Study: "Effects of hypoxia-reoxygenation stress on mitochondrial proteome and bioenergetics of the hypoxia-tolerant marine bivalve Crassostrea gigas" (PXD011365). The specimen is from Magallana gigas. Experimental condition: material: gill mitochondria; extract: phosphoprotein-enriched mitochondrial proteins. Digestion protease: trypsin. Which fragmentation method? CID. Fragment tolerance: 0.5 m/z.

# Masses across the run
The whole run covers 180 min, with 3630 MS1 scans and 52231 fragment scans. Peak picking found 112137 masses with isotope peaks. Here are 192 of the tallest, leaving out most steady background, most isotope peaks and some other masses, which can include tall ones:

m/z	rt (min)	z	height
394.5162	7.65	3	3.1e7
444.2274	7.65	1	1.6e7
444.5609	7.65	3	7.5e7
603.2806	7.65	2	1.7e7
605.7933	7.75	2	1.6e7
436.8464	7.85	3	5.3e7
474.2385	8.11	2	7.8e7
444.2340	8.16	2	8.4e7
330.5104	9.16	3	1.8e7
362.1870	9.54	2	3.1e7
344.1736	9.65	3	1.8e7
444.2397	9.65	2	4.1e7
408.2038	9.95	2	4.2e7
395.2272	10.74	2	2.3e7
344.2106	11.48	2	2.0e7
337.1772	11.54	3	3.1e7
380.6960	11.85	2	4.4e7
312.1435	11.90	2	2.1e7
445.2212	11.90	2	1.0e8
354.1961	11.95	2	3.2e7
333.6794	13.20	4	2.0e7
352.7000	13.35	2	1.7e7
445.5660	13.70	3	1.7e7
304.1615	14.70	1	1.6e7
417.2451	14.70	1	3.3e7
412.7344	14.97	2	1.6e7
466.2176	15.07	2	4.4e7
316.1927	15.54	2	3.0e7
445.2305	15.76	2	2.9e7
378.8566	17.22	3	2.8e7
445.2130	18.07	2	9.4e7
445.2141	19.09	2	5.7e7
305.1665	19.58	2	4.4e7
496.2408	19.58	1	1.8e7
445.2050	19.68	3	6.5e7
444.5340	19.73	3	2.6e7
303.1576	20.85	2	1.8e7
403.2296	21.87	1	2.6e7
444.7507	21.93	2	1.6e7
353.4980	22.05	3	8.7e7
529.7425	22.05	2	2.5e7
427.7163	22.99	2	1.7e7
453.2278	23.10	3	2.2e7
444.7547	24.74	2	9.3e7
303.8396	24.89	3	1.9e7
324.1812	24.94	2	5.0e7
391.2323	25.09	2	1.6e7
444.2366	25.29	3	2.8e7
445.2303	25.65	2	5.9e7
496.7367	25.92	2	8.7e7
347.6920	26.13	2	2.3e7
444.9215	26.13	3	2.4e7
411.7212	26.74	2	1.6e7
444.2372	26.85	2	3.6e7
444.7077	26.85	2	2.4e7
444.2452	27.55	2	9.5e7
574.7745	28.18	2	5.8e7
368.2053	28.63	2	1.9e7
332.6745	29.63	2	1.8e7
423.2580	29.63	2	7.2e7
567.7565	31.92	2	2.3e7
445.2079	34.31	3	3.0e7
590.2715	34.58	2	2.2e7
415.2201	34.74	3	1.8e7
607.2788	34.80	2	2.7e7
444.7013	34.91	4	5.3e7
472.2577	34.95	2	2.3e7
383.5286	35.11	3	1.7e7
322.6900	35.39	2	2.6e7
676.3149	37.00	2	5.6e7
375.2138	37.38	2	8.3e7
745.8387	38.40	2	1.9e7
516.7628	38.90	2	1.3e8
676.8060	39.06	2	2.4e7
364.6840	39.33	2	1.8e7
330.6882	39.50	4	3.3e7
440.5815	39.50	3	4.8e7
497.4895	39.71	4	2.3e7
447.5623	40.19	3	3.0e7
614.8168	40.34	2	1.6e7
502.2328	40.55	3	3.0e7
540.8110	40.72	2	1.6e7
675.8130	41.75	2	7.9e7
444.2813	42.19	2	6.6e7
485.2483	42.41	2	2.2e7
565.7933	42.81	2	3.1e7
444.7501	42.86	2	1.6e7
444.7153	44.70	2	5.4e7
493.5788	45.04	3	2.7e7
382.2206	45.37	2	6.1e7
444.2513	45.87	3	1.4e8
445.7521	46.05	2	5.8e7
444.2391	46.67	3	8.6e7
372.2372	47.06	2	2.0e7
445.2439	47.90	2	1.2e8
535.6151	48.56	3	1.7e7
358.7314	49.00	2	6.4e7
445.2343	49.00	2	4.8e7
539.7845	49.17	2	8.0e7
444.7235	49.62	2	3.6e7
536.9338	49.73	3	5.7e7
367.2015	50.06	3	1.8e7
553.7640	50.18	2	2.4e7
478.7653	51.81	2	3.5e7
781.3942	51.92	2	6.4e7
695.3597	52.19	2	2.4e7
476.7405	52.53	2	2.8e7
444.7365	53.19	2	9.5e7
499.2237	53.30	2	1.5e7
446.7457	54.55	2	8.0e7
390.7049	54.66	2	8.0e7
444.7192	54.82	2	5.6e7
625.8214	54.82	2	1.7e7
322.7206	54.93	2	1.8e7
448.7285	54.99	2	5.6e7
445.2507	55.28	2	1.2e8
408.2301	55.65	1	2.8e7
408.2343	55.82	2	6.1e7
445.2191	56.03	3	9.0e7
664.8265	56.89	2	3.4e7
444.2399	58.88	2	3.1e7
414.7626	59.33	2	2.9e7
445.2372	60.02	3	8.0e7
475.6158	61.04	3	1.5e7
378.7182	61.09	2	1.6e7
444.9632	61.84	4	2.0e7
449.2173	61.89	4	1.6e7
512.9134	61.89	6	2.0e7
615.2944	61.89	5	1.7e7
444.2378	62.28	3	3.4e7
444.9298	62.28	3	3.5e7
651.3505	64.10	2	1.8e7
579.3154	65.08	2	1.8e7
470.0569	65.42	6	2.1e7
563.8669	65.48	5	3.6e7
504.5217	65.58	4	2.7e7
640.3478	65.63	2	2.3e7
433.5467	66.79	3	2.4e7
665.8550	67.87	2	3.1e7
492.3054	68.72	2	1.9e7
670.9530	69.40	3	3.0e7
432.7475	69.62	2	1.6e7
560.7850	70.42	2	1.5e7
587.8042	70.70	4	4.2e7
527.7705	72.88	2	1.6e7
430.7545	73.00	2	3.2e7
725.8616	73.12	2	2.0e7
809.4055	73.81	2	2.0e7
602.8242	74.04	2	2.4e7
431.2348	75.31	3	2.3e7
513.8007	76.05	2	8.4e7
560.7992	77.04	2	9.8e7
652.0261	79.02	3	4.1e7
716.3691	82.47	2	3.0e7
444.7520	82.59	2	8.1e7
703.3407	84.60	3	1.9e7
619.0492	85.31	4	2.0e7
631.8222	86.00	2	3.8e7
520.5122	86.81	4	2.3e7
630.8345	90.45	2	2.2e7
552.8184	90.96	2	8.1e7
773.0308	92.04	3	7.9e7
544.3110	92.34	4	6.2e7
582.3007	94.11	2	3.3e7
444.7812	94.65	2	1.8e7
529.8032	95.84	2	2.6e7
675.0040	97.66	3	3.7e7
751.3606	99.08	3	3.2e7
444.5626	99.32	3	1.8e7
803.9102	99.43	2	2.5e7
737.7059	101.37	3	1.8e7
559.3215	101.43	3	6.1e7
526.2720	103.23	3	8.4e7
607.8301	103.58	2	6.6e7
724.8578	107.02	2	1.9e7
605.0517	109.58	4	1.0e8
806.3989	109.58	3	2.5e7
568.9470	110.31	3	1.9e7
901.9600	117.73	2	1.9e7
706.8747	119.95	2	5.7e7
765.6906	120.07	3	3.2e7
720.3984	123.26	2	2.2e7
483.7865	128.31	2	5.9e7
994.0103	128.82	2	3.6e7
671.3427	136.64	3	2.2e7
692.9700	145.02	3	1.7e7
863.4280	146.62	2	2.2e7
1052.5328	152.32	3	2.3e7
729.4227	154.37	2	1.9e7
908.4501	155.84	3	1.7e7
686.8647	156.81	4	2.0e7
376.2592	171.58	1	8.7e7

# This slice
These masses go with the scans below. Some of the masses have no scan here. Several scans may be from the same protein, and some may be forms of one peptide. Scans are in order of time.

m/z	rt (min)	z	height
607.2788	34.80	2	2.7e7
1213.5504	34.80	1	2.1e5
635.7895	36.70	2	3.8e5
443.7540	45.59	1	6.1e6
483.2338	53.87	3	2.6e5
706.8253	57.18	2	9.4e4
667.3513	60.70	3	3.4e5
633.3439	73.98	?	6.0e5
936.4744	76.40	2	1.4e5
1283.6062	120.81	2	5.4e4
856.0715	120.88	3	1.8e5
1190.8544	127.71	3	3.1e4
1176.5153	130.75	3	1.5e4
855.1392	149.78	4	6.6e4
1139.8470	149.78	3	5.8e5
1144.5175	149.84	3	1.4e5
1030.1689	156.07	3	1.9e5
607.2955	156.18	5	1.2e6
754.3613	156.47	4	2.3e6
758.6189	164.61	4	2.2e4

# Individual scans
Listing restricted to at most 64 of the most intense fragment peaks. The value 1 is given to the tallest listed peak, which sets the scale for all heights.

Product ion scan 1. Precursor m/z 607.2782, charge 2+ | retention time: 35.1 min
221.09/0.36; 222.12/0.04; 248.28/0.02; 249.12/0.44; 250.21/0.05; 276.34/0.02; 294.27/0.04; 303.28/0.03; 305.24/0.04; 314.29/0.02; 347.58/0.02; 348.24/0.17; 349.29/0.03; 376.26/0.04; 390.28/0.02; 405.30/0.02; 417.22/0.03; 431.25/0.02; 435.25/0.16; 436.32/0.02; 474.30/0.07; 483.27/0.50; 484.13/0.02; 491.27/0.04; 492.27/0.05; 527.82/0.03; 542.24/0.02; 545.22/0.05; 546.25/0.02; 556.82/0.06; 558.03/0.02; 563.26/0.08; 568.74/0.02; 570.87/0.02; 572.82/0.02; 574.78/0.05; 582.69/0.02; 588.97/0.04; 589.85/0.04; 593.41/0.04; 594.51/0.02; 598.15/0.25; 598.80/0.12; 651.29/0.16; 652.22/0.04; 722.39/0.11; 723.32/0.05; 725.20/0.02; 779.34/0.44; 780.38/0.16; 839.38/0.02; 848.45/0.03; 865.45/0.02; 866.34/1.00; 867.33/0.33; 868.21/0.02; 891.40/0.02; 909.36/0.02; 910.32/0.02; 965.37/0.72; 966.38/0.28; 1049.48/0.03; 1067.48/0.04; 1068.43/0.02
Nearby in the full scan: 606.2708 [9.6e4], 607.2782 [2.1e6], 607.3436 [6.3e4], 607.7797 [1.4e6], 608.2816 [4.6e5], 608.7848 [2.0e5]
Proposed sequence: TFVSGAC[Carbamidomethyl]DASAK (confidence 99%)
Protein: Guanine nucleotide-binding protein subunit beta (CGI_10019080, K1PWZ3, Magallana gigas)
Peak annotations:
m/z 866.34: y9
m/z 965.37: y10
m/z 483.27: y10^2+
m/z 779.34: y8
m/z 249.12: b2
m/z 221.09: a2
m/z 867.33: y9 M+1
m/z 966.38: y10 M+1
m/z 598.15: precursor-18^2+
m/z 348.24: b3
m/z 780.38: y8 M+1
m/z 651.29: y6
m/z 435.25: b4
m/z 722.39: y7
m/z 563.26: b6
m/z 556.82: y11^2+
m/z 545.22: b6-18
m/z 492.27: b5
m/z 723.32: b7
m/z 491.27: y5
m/z 305.24: y3
m/z 376.26: y4
m/z 652.22: y6 M+1
m/z 1067.48: b11
m/z 417.22: b4-18
m/z 1049.48: b11-18
m/z 848.45: y9-18
m/z 546.25: b6-18 M+1
m/z 436.32: b4 M+1
m/z 891.40: b9-18
m/z 909.36: b9
m/z 1068.43: b11 M+1

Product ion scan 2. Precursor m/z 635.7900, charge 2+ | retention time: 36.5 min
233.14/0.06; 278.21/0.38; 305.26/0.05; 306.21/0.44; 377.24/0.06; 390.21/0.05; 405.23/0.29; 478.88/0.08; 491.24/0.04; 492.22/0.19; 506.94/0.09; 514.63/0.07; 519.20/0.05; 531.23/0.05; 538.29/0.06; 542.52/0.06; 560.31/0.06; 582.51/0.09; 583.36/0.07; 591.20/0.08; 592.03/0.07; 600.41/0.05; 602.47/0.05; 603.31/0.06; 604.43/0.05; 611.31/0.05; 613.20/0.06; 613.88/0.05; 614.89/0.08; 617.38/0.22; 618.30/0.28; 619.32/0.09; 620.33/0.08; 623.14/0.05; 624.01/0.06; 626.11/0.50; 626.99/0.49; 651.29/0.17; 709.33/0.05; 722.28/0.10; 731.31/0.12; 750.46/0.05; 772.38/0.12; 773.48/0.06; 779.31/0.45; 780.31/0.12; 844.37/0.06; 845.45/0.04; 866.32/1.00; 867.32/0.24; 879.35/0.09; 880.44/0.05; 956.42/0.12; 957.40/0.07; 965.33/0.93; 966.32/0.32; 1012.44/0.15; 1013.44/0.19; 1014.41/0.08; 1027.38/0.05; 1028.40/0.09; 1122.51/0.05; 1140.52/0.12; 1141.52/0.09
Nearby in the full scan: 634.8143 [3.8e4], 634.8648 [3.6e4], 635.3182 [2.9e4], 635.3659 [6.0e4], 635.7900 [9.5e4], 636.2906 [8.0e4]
Relative to scan 1, the neutral mass is about 57.02 Da heavier. Shared peaks include scan 1's y3, y5, y6, y7, y8, y9 and y10. Moved by the same mass: that scan's b2 to 306.21, b3 to 405.23, b4 to 492.22, b6 to 620.33.
Proposed sequence: [Carbamidomethyl]-TFVSGAC[Carbamidomethyl]DASAK (confidence 65%)
Protein: Guanine nucleotide-binding protein subunit beta (CGI_10019080, K1PWZ3, Magallana gigas), if the peptide is right
Peak annotations:
m/z 866.32: y9
m/z 965.33: y10
m/z 779.31: y8
m/z 306.21: b2
m/z 278.21: a2
m/z 405.23: b3
m/z 867.32: y9 M+1
m/z 492.22: b4
m/z 651.29: y6
m/z 722.28: y7
m/z 620.33: b6
m/z 377.24: a3
m/z 390.21: y8^2+
m/z 531.23: b5-18
m/z 305.26: y3
m/z 491.24: y5

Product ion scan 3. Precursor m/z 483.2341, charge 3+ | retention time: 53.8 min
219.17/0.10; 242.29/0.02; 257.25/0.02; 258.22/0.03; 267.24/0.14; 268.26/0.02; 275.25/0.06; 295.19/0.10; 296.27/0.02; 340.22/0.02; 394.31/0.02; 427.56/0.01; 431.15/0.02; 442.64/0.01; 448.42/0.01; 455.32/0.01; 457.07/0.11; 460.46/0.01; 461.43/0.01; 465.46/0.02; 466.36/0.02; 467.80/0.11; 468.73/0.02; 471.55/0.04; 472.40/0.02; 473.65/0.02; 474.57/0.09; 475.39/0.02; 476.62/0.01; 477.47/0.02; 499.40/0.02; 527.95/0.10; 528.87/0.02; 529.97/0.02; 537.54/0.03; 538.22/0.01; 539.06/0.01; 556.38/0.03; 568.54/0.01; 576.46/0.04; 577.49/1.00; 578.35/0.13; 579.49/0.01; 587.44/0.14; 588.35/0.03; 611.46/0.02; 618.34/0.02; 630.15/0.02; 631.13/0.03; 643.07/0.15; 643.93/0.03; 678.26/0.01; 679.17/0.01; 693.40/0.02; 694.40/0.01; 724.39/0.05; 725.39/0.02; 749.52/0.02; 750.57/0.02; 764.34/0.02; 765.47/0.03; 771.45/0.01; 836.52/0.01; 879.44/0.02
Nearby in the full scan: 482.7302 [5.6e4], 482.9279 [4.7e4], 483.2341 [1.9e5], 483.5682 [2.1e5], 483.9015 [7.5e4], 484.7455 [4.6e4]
Proposed sequence: YMVGHIEEVDQK (confidence 99%)
Protein: ATP synthase subunit beta (A0A8W8M9U1, Magallana gigas)
Peak annotations:
m/z 577.49: y10^2+
m/z 643.07: y11^2+
m/z 587.44: b10^2+
m/z 267.24: a2
m/z 527.95: y9^2+
m/z 295.19: b2
m/z 275.25: y2
m/z 258.22: y2-17
m/z 499.40: y8^2+

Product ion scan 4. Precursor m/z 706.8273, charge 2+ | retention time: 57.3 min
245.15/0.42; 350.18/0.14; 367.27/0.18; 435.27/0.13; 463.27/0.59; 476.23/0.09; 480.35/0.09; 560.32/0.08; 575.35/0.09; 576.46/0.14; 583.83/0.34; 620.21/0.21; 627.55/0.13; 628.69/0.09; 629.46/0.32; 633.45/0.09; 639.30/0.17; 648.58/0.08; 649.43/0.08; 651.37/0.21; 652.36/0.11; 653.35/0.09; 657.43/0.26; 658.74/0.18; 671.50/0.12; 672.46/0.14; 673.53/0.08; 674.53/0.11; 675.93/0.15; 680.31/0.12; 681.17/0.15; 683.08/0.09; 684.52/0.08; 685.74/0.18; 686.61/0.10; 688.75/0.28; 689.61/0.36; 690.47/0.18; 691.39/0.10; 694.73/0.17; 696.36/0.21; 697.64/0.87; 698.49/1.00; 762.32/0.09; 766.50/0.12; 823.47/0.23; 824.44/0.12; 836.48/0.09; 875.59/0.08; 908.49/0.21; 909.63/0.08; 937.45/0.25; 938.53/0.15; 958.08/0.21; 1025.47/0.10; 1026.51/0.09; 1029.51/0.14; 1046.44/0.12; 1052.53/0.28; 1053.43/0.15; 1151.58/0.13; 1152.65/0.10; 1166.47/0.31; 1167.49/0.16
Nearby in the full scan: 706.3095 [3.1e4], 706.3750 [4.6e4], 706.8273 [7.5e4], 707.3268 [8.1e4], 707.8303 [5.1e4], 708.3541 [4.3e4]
Proposed sequence: VFNDNGDGNIGYK (confidence 99%)
Protein: Receptor ligand binding region domain-containing protein (A0A8W8KEE2, Magallana gigas)
Peak annotations:
m/z 697.64: precursor-18^2+
m/z 463.27: y4-17
m/z 583.83: y11^2+
m/z 1166.47: y11
m/z 1052.53: y10
m/z 657.43: y12^2+
m/z 937.45: y9
m/z 823.47: y8
m/z 651.37: y6
m/z 367.27: y3
m/z 1167.49: y11 M+1
m/z 938.53: y9 M+1
m/z 1053.43: y10 M+1
m/z 350.18: y3-17
m/z 1029.51: b10-17
m/z 1046.44: b10
m/z 766.50: y7
m/z 824.44: y8 M+1
m/z 652.36: y6 M+1
m/z 762.32: b7
m/z 480.35: y4
m/z 476.23: b4
m/z 648.58: y12-18^2+

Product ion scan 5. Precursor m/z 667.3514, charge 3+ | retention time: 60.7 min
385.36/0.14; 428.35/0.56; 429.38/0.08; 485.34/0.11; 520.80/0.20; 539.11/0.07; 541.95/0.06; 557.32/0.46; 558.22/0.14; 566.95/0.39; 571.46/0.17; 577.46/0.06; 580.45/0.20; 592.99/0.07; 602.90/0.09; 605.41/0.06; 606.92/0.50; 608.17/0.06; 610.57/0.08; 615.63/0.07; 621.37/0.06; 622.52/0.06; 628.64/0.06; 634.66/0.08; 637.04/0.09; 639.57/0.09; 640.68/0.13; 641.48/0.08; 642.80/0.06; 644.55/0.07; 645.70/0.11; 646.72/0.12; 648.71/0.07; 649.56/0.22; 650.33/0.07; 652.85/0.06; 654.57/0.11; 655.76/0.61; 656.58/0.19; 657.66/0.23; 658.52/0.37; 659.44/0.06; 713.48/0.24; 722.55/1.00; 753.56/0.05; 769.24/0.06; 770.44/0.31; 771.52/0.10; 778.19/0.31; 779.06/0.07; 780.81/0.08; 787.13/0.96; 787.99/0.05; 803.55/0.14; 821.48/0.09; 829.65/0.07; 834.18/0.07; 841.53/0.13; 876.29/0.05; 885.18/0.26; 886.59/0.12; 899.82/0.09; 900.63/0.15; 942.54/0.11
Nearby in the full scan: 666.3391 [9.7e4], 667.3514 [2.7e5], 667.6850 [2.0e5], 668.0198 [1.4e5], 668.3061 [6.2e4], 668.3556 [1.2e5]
Proposed sequence: not identified

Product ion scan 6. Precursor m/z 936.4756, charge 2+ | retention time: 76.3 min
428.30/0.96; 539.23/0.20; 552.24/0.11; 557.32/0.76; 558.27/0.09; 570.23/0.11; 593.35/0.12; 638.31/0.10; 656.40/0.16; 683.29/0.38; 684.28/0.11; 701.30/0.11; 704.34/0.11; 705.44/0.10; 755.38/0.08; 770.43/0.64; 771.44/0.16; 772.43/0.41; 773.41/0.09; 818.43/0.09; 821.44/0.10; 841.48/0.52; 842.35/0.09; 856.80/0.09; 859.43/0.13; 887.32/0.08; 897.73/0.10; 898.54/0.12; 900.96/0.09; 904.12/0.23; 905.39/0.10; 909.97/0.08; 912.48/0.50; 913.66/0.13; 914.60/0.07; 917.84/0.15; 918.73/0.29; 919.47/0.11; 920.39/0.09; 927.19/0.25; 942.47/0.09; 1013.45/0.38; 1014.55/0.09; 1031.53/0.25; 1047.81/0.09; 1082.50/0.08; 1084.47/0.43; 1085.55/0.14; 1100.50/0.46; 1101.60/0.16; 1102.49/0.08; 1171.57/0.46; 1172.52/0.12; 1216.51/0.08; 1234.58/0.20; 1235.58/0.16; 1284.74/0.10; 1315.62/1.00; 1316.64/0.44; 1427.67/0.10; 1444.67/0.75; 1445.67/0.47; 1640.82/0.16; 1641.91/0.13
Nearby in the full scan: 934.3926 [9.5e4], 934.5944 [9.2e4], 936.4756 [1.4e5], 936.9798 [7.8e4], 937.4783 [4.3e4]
Proposed sequence: [Carbamidomethyl]-AAADTTLASATANVEPVGR (confidence 50%) or AAAD[Carbamidomethyl]TTLASATANVEPVGR (confidence 10%)
The doubt is over which residue is modified.
Protein: Guanine nucleotide-binding protein subunit beta (CGI_10019080, K1PWZ3, Magallana gigas), if the peptide is right
Peak annotations (first sequence):
m/z 1315.62: b14
m/z 428.30: y4
m/z 557.32: y5
m/z 1444.67: b15
m/z 770.43: y7
m/z 841.48: y8
m/z 912.48: b10-18
m/z 1445.67: b15 M+1
m/z 1100.50: y11
m/z 1171.57: y12
m/z 1316.64: b14 M+1
m/z 1084.47: b12-18
m/z 772.43: b8
m/z 683.29: b7-18
m/z 1013.45: y10
m/z 1031.53: b11
m/z 539.23: y5-18
m/z 771.44: y7 M+1
m/z 656.40: y6
m/z 1640.82: b17
m/z 1101.60: y11 M+1
m/z 1085.55: b12-18 M+1
m/z 1641.91: b17 M+1
m/z 859.43: b9
m/z 913.66: b10-18 M+1
m/z 1172.52: y12 M+1
m/z 570.23: b6-18
m/z 684.28: b7-18 M+1
m/z 701.30: b7
m/z 1284.74: y13
m/z 1427.67: b15-17
m/z 638.31: y6-18
m/z 558.27: y5 M+1
m/z 842.35: y8 M+1
m/z 1014.55: y10 M+1
m/z 942.47: y9
m/z 773.41: b8 M+1
m/z 1216.51: b13
m/z 755.38: b8-17

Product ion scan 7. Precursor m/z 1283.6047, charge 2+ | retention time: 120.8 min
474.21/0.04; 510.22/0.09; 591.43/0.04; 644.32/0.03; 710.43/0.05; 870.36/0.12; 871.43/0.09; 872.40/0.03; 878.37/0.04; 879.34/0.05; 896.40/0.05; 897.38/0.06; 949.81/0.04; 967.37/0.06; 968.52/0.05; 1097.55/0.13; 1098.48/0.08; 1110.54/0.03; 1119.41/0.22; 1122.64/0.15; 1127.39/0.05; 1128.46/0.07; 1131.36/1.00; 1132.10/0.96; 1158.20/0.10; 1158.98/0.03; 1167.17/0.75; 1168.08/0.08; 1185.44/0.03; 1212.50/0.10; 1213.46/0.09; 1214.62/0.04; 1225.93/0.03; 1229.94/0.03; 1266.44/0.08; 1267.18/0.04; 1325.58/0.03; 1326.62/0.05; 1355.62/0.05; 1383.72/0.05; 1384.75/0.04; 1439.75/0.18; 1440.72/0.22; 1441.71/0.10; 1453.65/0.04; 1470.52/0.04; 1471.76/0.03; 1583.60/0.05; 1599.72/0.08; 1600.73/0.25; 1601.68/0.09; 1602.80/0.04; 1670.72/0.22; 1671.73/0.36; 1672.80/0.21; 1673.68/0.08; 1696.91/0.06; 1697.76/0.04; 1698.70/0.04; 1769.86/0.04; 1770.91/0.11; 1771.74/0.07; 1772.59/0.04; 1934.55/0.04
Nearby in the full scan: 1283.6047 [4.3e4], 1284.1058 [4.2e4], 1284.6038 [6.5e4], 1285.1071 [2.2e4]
Proposed sequence: AYAPSGSYVAC[Carbamidomethyl]GGLDNIC[Carbamidomethyl]SIYSLK (confidence 99%)
Protein: Guanine nucleotide-binding protein subunit beta (CGI_10019080, K1PWZ3, Magallana gigas)
Peak annotations:
m/z 1131.36: y21^2+
m/z 1670.72: y15
m/z 1439.75: y13
m/z 1097.55: y9
m/z 870.36: y7
m/z 1212.50: y10
m/z 510.22: y4
m/z 1213.46: y10 M+1
m/z 1599.72: y14
m/z 1098.48: y9 M+1
m/z 967.37: b10
m/z 879.34: b9-17
m/z 1127.39: b11
m/z 1326.62: a14
m/z 896.40: b9
m/z 1583.60: b16
m/z 710.43: y6
m/z 878.37: b9-18
m/z 1769.86: y16
m/z 1325.58: y11

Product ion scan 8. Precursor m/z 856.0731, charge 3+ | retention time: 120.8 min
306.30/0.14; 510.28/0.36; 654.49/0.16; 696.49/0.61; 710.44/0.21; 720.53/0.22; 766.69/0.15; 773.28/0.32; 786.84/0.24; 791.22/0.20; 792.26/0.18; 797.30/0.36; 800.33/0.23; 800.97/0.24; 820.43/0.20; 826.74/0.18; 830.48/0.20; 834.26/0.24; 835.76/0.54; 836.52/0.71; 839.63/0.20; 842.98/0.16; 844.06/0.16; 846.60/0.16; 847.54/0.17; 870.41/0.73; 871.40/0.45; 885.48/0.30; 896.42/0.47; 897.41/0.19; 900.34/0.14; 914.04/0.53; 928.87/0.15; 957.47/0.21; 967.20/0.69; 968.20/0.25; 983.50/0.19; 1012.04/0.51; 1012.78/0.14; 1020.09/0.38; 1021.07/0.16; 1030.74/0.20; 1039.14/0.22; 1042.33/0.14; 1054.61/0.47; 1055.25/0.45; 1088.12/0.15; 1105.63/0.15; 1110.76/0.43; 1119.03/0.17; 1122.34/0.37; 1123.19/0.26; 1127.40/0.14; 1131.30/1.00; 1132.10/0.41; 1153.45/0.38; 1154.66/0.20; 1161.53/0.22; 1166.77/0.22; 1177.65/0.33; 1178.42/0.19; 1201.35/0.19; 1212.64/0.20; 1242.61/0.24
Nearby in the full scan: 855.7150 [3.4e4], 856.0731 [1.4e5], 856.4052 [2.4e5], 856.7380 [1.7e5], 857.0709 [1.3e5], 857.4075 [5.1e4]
The same neutral mass as scan 7, at another charge and at about the same time. Recurring here: scan 7's b9, b11, y4, y6, y7, y10 and y21^2+.
Proposed sequence: AYAPSGSYVAC[Carbamidomethyl]GGLDNIC[Carbamidomethyl]SIYSLK (confidence 99%)
Protein: Guanine nucleotide-binding protein subunit beta (CGI_10019080, K1PWZ3, Magallana gigas)
Peak annotations:
m/z 1131.30: y21^2+
m/z 870.41: y7
m/z 967.20: y17^2+
m/z 835.76: y15^2+
m/z 896.42: b9
m/z 871.40: y7 M+1
m/z 1110.76: b21^2+
m/z 1020.09: b20-18^2+
m/z 510.28: y4
m/z 797.30: b8
m/z 885.48: y16^2+
m/z 800.33: y14^2+
m/z 1039.14: y19^2+
m/z 720.53: y13^2+
m/z 1166.77: y22^2+
m/z 710.44: y6
m/z 1212.64: y10
m/z 983.50: y8
m/z 897.41: b9 M+1
m/z 928.87: b18^2+
m/z 1127.40: b11

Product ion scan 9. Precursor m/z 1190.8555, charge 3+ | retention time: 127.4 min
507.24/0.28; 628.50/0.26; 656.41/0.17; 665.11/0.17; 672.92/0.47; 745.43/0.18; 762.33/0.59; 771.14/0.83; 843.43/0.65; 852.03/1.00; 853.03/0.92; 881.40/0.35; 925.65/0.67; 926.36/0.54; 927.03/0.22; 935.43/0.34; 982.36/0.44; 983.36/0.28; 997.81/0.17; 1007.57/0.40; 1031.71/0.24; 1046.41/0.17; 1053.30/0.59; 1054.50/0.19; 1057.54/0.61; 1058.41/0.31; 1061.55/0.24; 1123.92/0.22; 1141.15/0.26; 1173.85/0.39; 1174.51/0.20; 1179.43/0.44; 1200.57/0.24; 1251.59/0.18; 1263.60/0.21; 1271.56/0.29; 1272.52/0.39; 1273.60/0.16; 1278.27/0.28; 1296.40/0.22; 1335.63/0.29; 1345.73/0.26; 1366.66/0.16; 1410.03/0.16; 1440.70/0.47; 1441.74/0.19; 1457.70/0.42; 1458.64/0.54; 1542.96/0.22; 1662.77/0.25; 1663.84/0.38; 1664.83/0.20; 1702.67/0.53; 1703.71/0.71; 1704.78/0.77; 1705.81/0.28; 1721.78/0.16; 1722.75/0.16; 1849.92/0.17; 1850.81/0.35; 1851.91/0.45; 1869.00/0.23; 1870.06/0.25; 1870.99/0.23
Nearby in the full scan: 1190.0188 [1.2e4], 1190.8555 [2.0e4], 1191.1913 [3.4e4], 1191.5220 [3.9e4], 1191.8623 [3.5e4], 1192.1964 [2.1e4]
Proposed sequence: [Carbamidomethyl]-QTFSGHESDINAITYFPNGYAFATGSDDATC[Carbamidomethyl]R (confidence 20%) or QTFSGH[Carbamidomethyl]ESDINAITYFPNGYAFATGSDDATC[Carbamidomethyl]R (confidence 10%)
The doubt is over which residue is modified.
Protein: Guanine nucleotide-binding protein subunit beta (CGI_10019080, K1PWZ3, Magallana gigas), if the peptide is right
Peak annotations (first sequence):
m/z 852.03: y16^2+
m/z 1704.78: b15-18 M+1
m/z 1703.71: b15-18
m/z 925.65: y17^2+
m/z 1057.54: y19^2+
m/z 1053.30: y10
m/z 1702.67: y16
m/z 672.92: b12^2+
m/z 982.36: y9
m/z 1457.70: b13
m/z 881.40: y8
m/z 1271.56: y12
m/z 507.24: y4
m/z 1345.73: b24^2+
m/z 1870.06: b16 M+1
m/z 1200.57: y11
m/z 1031.71: b18-18^2+
m/z 1869.00: b16
m/z 1849.92: y17
m/z 1046.41: b9
m/z 1722.75: b15 M+1
m/z 1721.78: b15

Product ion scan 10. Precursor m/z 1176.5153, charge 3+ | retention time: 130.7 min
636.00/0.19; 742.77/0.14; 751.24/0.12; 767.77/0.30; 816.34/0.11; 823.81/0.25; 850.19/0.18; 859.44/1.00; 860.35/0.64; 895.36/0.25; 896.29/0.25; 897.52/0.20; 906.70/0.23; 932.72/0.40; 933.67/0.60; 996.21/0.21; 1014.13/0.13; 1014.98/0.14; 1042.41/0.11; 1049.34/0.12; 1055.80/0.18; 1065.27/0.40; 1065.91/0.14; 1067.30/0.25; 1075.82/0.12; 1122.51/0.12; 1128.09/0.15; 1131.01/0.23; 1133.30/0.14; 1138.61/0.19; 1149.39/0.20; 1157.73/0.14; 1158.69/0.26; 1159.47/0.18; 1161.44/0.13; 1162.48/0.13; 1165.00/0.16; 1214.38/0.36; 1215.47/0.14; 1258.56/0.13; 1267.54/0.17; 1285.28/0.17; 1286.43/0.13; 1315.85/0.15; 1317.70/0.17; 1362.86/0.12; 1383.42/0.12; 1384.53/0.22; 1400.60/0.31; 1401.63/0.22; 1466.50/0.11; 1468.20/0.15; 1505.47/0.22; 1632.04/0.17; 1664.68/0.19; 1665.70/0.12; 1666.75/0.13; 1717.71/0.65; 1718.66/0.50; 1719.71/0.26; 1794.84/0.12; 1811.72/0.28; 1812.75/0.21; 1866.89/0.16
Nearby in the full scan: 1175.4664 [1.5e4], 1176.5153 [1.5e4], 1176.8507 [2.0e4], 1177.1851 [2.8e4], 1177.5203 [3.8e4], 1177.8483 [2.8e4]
Proposed sequence: unidentified

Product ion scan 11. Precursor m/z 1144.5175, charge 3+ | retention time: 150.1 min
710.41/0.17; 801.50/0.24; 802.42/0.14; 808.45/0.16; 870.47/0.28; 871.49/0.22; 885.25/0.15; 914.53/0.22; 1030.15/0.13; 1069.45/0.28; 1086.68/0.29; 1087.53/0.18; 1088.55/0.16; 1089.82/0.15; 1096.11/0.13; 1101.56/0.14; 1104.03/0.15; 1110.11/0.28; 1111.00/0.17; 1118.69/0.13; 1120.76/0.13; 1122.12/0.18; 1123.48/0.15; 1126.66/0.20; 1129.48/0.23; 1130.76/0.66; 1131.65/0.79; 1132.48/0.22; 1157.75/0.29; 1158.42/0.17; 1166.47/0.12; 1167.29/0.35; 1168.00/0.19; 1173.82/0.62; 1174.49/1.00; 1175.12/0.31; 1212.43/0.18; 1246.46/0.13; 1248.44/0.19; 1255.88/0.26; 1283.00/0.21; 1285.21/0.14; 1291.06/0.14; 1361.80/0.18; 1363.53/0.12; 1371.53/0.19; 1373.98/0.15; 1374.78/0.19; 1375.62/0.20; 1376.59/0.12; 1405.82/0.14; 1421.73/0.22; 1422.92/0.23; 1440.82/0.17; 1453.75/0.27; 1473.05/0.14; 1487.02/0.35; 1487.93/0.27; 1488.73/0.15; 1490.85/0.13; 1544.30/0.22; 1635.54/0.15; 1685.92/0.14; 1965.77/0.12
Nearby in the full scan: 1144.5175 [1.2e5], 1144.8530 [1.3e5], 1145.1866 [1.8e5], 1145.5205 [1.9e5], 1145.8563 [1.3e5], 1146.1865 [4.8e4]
Proposed sequence: SSWVMTC[Carbamidomethyl]AYAPSGSYVAC[Propionamide]GGLDNIC[Carbamidomethyl]SIYSLK (confidence 35%)
Protein: Guanine nucleotide-binding protein subunit beta (CGI_10019080, K1PWZ3, Magallana gigas), if the peptide is right
Peak annotations:
m/z 1173.82: y22^2+
m/z 1487.02: y27^2+
m/z 1157.75: b10
m/z 1086.68: b9
m/z 870.47: y7
m/z 1422.92: y13-17
m/z 1087.53: b9 M+1
m/z 1361.80: b25^2+ or y25-18^2+
m/z 710.41: y6
m/z 1089.82: y20^2+
m/z 1291.06: y24^2+

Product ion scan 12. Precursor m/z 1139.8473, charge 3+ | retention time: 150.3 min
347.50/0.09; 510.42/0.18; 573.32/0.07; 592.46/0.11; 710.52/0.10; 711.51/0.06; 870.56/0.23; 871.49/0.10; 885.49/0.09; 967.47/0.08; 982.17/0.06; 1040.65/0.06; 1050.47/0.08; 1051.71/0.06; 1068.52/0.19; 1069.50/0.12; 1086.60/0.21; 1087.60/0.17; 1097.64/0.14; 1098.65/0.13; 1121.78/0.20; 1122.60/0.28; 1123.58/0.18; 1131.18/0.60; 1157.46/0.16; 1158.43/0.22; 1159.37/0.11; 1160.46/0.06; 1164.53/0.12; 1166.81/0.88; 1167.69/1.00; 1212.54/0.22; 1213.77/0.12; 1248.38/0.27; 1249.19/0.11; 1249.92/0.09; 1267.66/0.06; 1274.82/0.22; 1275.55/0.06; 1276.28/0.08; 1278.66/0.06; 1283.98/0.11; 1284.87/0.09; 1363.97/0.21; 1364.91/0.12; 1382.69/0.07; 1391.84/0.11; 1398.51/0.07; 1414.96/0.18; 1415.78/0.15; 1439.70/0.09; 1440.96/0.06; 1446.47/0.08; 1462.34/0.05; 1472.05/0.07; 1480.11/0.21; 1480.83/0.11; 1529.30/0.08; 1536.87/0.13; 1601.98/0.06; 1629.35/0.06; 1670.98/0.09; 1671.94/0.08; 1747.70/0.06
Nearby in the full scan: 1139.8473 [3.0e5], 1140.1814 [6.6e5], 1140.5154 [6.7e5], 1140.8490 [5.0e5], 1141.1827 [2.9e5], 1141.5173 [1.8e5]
Relative to scan 8, the neutral mass is about 851.32 Da heavier. Recurring here: that scan's y4, y6, y7, y10, y16^2+, y21^2+ and y22^2+. Moved by the same mass: scan 8's b9 to 1747.70 (b16 here).
Proposed sequence: SSWVMTC[Carbamidomethyl]AYAPSGSYVAC[Carbamidomethyl]GGLDNIC[Carbamidomethyl]SIYSLK (confidence 99%)
Protein: Guanine nucleotide-binding protein subunit beta (CGI_10019080, K1PWZ3, Magallana gigas)
Peak annotations:
m/z 1166.81: y22^2+
m/z 1131.18: y21^2+
m/z 1248.38: y23^2+
m/z 870.56: y7
m/z 1212.54: y10
m/z 1274.82: b24^2+ or y24-18^2+
m/z 1363.97: y25^2+
m/z 1086.60: b9
m/z 1480.11: y27^2+
m/z 1068.52: b9-18
m/z 510.42: y4
m/z 1087.60: b9 M+1
m/z 1157.46: b10
m/z 1097.64: y9
m/z 1069.50: b9-18 M+1
m/z 1283.98: y24^2+
m/z 871.49: y7 M+1
m/z 710.52: y6
m/z 347.50: y3
m/z 1670.98: y15
m/z 1439.70: y13
m/z 885.49: y16^2+
m/z 1671.94: y15 M+1
m/z 1529.30: y28^2+
m/z 573.32: b5-18
m/z 1382.69: y12
m/z 1747.70: b16

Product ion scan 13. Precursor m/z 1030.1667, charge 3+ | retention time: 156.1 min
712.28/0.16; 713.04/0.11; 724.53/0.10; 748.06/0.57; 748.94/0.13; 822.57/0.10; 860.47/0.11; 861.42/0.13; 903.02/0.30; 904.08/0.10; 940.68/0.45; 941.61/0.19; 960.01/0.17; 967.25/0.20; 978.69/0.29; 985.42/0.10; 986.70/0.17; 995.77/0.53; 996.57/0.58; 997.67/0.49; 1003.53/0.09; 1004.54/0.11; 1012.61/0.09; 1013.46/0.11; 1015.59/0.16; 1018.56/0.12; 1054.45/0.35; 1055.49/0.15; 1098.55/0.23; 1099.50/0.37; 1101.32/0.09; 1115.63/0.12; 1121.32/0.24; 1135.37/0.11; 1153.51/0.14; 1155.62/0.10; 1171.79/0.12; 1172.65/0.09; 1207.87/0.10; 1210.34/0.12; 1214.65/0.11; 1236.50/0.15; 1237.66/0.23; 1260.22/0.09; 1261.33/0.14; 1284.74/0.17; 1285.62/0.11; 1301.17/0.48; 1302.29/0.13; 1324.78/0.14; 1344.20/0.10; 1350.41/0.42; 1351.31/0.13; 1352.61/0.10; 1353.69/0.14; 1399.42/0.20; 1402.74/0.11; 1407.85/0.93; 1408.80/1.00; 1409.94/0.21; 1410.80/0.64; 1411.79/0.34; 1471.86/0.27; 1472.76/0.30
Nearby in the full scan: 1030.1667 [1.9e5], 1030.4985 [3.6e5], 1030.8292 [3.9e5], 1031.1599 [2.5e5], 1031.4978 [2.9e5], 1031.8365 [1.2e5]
Proposed sequence: [Carbamidomethyl]-VLNGEYDHIPEVAFYMVGHIEEVDQK (confidence 65%)
Protein: ATP synthase subunit beta (A0A8W8M9U1, Magallana gigas), if the peptide is right
Peak annotations:
m/z 1407.85: b24^2+
m/z 748.06: b13^2+ or y19^3+
m/z 995.77: y17^2+
m/z 940.68: y24^3+
m/z 1350.41: b23^2+
m/z 1054.45: y9
m/z 903.02: b15^2+
m/z 1471.86: b25^2+
m/z 1121.32: y19^2+
m/z 1098.55: b9
m/z 1284.74: y11
m/z 1236.50: b21^2+
m/z 1055.49: y9 M+1
m/z 1324.78: y22^2+ or b11
m/z 1153.51: y10
m/z 1171.79: b20^2+
m/z 1285.62: y11 M+1
m/z 860.47: y7
m/z 985.42: b8
m/z 724.53: y12^2+
m/z 1260.22: y21^2+

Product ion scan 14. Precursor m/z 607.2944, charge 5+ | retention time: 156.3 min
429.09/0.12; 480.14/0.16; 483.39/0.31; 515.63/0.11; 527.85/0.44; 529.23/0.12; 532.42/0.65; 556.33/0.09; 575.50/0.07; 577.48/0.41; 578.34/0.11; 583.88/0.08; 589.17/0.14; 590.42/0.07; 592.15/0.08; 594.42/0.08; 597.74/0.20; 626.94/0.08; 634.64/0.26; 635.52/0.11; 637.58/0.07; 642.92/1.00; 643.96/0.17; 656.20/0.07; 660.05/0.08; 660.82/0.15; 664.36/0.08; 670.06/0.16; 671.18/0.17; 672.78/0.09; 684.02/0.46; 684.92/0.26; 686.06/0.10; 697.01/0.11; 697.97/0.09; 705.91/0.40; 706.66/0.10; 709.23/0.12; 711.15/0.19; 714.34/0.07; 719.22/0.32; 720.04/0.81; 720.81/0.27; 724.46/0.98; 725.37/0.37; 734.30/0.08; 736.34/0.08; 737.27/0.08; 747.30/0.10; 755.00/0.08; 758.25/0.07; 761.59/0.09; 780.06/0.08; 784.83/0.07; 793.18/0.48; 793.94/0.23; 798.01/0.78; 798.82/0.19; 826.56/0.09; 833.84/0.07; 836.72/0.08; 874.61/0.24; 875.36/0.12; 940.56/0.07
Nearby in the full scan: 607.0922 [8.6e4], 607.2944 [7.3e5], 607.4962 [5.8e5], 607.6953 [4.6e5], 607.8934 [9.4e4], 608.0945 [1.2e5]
Against scan 3, this peptide measures about 1584.76 Da heavier. Shared peaks include that scan's y9^2+, y10^2+ and y11^2+.
Proposed sequence: VLN[Deamidated]GEYDHIPEVAFYMVGHIEEVDQK (confidence 55%) or VLNGEYDHIPEVAFYMVGHIEEVDQK with an M+1 precursor (confidence 15%)
The 1 Da shift has two readings: isotope or deamidation.
Protein: ATP synthase subunit beta (A0A8W8M9U1, Magallana gigas), if the peptide is right
Peak annotations (first sequence):
m/z 642.92: y11^2+
m/z 724.46: y12^2+
m/z 720.04: b13^2+
m/z 798.01: y13^2+
m/z 532.42: y13^3+
m/z 793.18: b14^2+
m/z 527.85: y9^2+
m/z 577.48: y10^2+
m/z 747.30: y6
m/z 940.56: b16^2+

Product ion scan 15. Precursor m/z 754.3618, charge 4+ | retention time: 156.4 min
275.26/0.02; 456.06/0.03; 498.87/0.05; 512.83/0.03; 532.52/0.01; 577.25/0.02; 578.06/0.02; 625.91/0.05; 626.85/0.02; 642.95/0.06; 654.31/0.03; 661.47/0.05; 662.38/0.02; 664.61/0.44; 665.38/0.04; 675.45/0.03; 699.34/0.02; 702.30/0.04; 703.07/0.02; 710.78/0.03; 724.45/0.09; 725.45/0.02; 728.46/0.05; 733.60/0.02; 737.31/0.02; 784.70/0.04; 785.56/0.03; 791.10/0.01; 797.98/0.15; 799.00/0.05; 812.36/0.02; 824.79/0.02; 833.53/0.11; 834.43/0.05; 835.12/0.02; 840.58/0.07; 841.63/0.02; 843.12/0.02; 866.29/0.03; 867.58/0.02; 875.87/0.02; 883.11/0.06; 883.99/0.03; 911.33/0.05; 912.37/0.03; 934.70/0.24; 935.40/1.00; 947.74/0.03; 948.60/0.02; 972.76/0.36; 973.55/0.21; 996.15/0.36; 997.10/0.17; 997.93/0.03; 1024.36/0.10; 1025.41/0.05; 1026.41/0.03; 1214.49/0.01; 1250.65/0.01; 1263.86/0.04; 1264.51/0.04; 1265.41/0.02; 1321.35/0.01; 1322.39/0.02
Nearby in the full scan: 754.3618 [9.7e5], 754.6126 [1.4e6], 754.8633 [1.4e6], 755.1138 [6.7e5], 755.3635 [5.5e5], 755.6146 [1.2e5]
Proposed sequence: VLN[Ammonia-loss]GEYDHIPEVAFYMVGHIEEVDQK (confidence 65%)
Protein: ATP synthase subunit beta (A0A8W8M9U1, Magallana gigas), if the peptide is right
Peak annotations:
m/z 664.61: y17^3+
m/z 972.76: y25^3+
m/z 996.15: y17^2+
m/z 934.70: y24^3+
m/z 797.98: y13^2+
m/z 833.53: y14^2+
m/z 1024.36: b9
m/z 724.45: y12^2+
m/z 642.95: y11^2+
m/z 911.33: b8
m/z 1025.41: b9 M+1
m/z 512.83: b9^2+
m/z 710.78: b13^2+
m/z 675.45: b12^2+
m/z 912.37: b8 M+1
m/z 275.26: y2

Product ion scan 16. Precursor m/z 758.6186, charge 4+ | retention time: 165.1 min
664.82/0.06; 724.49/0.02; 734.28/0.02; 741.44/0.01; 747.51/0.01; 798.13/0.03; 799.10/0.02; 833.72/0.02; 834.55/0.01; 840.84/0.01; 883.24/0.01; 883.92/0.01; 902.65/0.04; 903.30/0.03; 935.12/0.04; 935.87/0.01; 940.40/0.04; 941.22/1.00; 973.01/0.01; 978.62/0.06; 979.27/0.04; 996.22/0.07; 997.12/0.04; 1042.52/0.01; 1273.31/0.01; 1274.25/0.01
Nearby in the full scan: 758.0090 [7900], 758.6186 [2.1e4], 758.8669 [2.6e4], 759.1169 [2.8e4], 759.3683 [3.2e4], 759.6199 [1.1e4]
Proposed sequence: VLNGEYDHIPEVAFYMVGHIEEVDQK (confidence 90%)
Protein: ATP synthase subunit beta (A0A8W8M9U1, Magallana gigas)
Peak annotations:
m/z 996.22: y17^2+
m/z 902.65: y23^3+
m/z 798.13: y13^2+
m/z 724.49: y12^2+

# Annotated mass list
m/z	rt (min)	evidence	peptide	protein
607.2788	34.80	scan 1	TFVSGAC[Carbamidomethyl]DASAK	Guanine nucleotide-binding protein subunit beta (K1PWZ3)
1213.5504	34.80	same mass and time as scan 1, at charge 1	TFVSGAC[Carbamidomethyl]DASAK	Guanine nucleotide-binding protein subunit beta (K1PWZ3)
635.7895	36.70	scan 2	[Carbamidomethyl]-TFVSGAC[Carbamidomethyl]DASAK (uncertain)	Guanine nucleotide-binding protein subunit beta (K1PWZ3), if the peptide is right
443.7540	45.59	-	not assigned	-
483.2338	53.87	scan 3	YMVGHIEEVDQK	ATP synthase subunit beta (A0A8W8M9U1)
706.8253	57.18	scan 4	VFNDNGDGNIGYK	Receptor ligand binding region domain-containing protein (A0A8W8KEE2)
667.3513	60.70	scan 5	not assigned	-
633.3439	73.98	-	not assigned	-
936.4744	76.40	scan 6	[Carbamidomethyl]-AAADTTLASATANVEPVGR (only a guess)	Guanine nucleotide-binding protein subunit beta (K1PWZ3), if the peptide is right
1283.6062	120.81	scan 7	AYAPSGSYVAC[Carbamidomethyl]GGLDNIC[Carbamidomethyl]SIYSLK	Guanine nucleotide-binding protein subunit beta (K1PWZ3)
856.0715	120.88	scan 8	AYAPSGSYVAC[Carbamidomethyl]GGLDNIC[Carbamidomethyl]SIYSLK	Guanine nucleotide-binding protein subunit beta (K1PWZ3)
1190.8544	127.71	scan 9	[Carbamidomethyl]-QTFSGHESDINAITYFPNGYAFATGSDDATC[Carbamidomethyl]R (only a guess)	Guanine nucleotide-binding protein subunit beta (K1PWZ3), if the peptide is right
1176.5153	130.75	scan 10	not assigned	-
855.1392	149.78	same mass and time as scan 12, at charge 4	SSWVMTC[Carbamidomethyl]AYAPSGSYVAC[Carbamidomethyl]GGLDNIC[Carbamidomethyl]SIYSLK	Guanine nucleotide-binding protein subunit beta (K1PWZ3)
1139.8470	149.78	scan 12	SSWVMTC[Carbamidomethyl]AYAPSGSYVAC[Carbamidomethyl]GGLDNIC[Carbamidomethyl]SIYSLK	Guanine nucleotide-binding protein subunit beta (K1PWZ3)
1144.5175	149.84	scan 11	SSWVMTC[Carbamidomethyl]AYAPSGSYVAC[Propionamide]GGLDNIC[Carbamidomethyl]SIYSLK (only a guess)	Guanine nucleotide-binding protein subunit beta (K1PWZ3), if the peptide is right
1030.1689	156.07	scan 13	[Carbamidomethyl]-VLNGEYDHIPEVAFYMVGHIEEVDQK (uncertain)	ATP synthase subunit beta (A0A8W8M9U1), if the peptide is right
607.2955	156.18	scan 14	VLN[Deamidated]GEYDHIPEVAFYMVGHIEEVDQK (uncertain)	ATP synthase subunit beta (A0A8W8M9U1), if the peptide is right
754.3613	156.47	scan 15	VLN[Ammonia-loss]GEYDHIPEVAFYMVGHIEEVDQK (uncertain)	ATP synthase subunit beta (A0A8W8M9U1), if the peptide is right
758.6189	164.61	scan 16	VLNGEYDHIPEVAFYMVGHIEEVDQK	ATP synthase subunit beta (A0A8W8M9U1)

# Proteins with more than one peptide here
- Scans 1, 7, 8 and 12: 3 peptides of Guanine nucleotide-binding protein subunit beta (CGI_10019080, K1PWZ3, Magallana gigas). These scans cover residues 98-128 and 199-210 of its 341 residues. Scans 2, 6, 9 and 11 may belong here too.
- Scans 3 and 16: 2 peptides of ATP synthase subunit beta (A0A8W8M9U1, Magallana gigas). These scans cover residues 492-517 of its 526 residues. Scans 13, 14 and 15 may belong here too.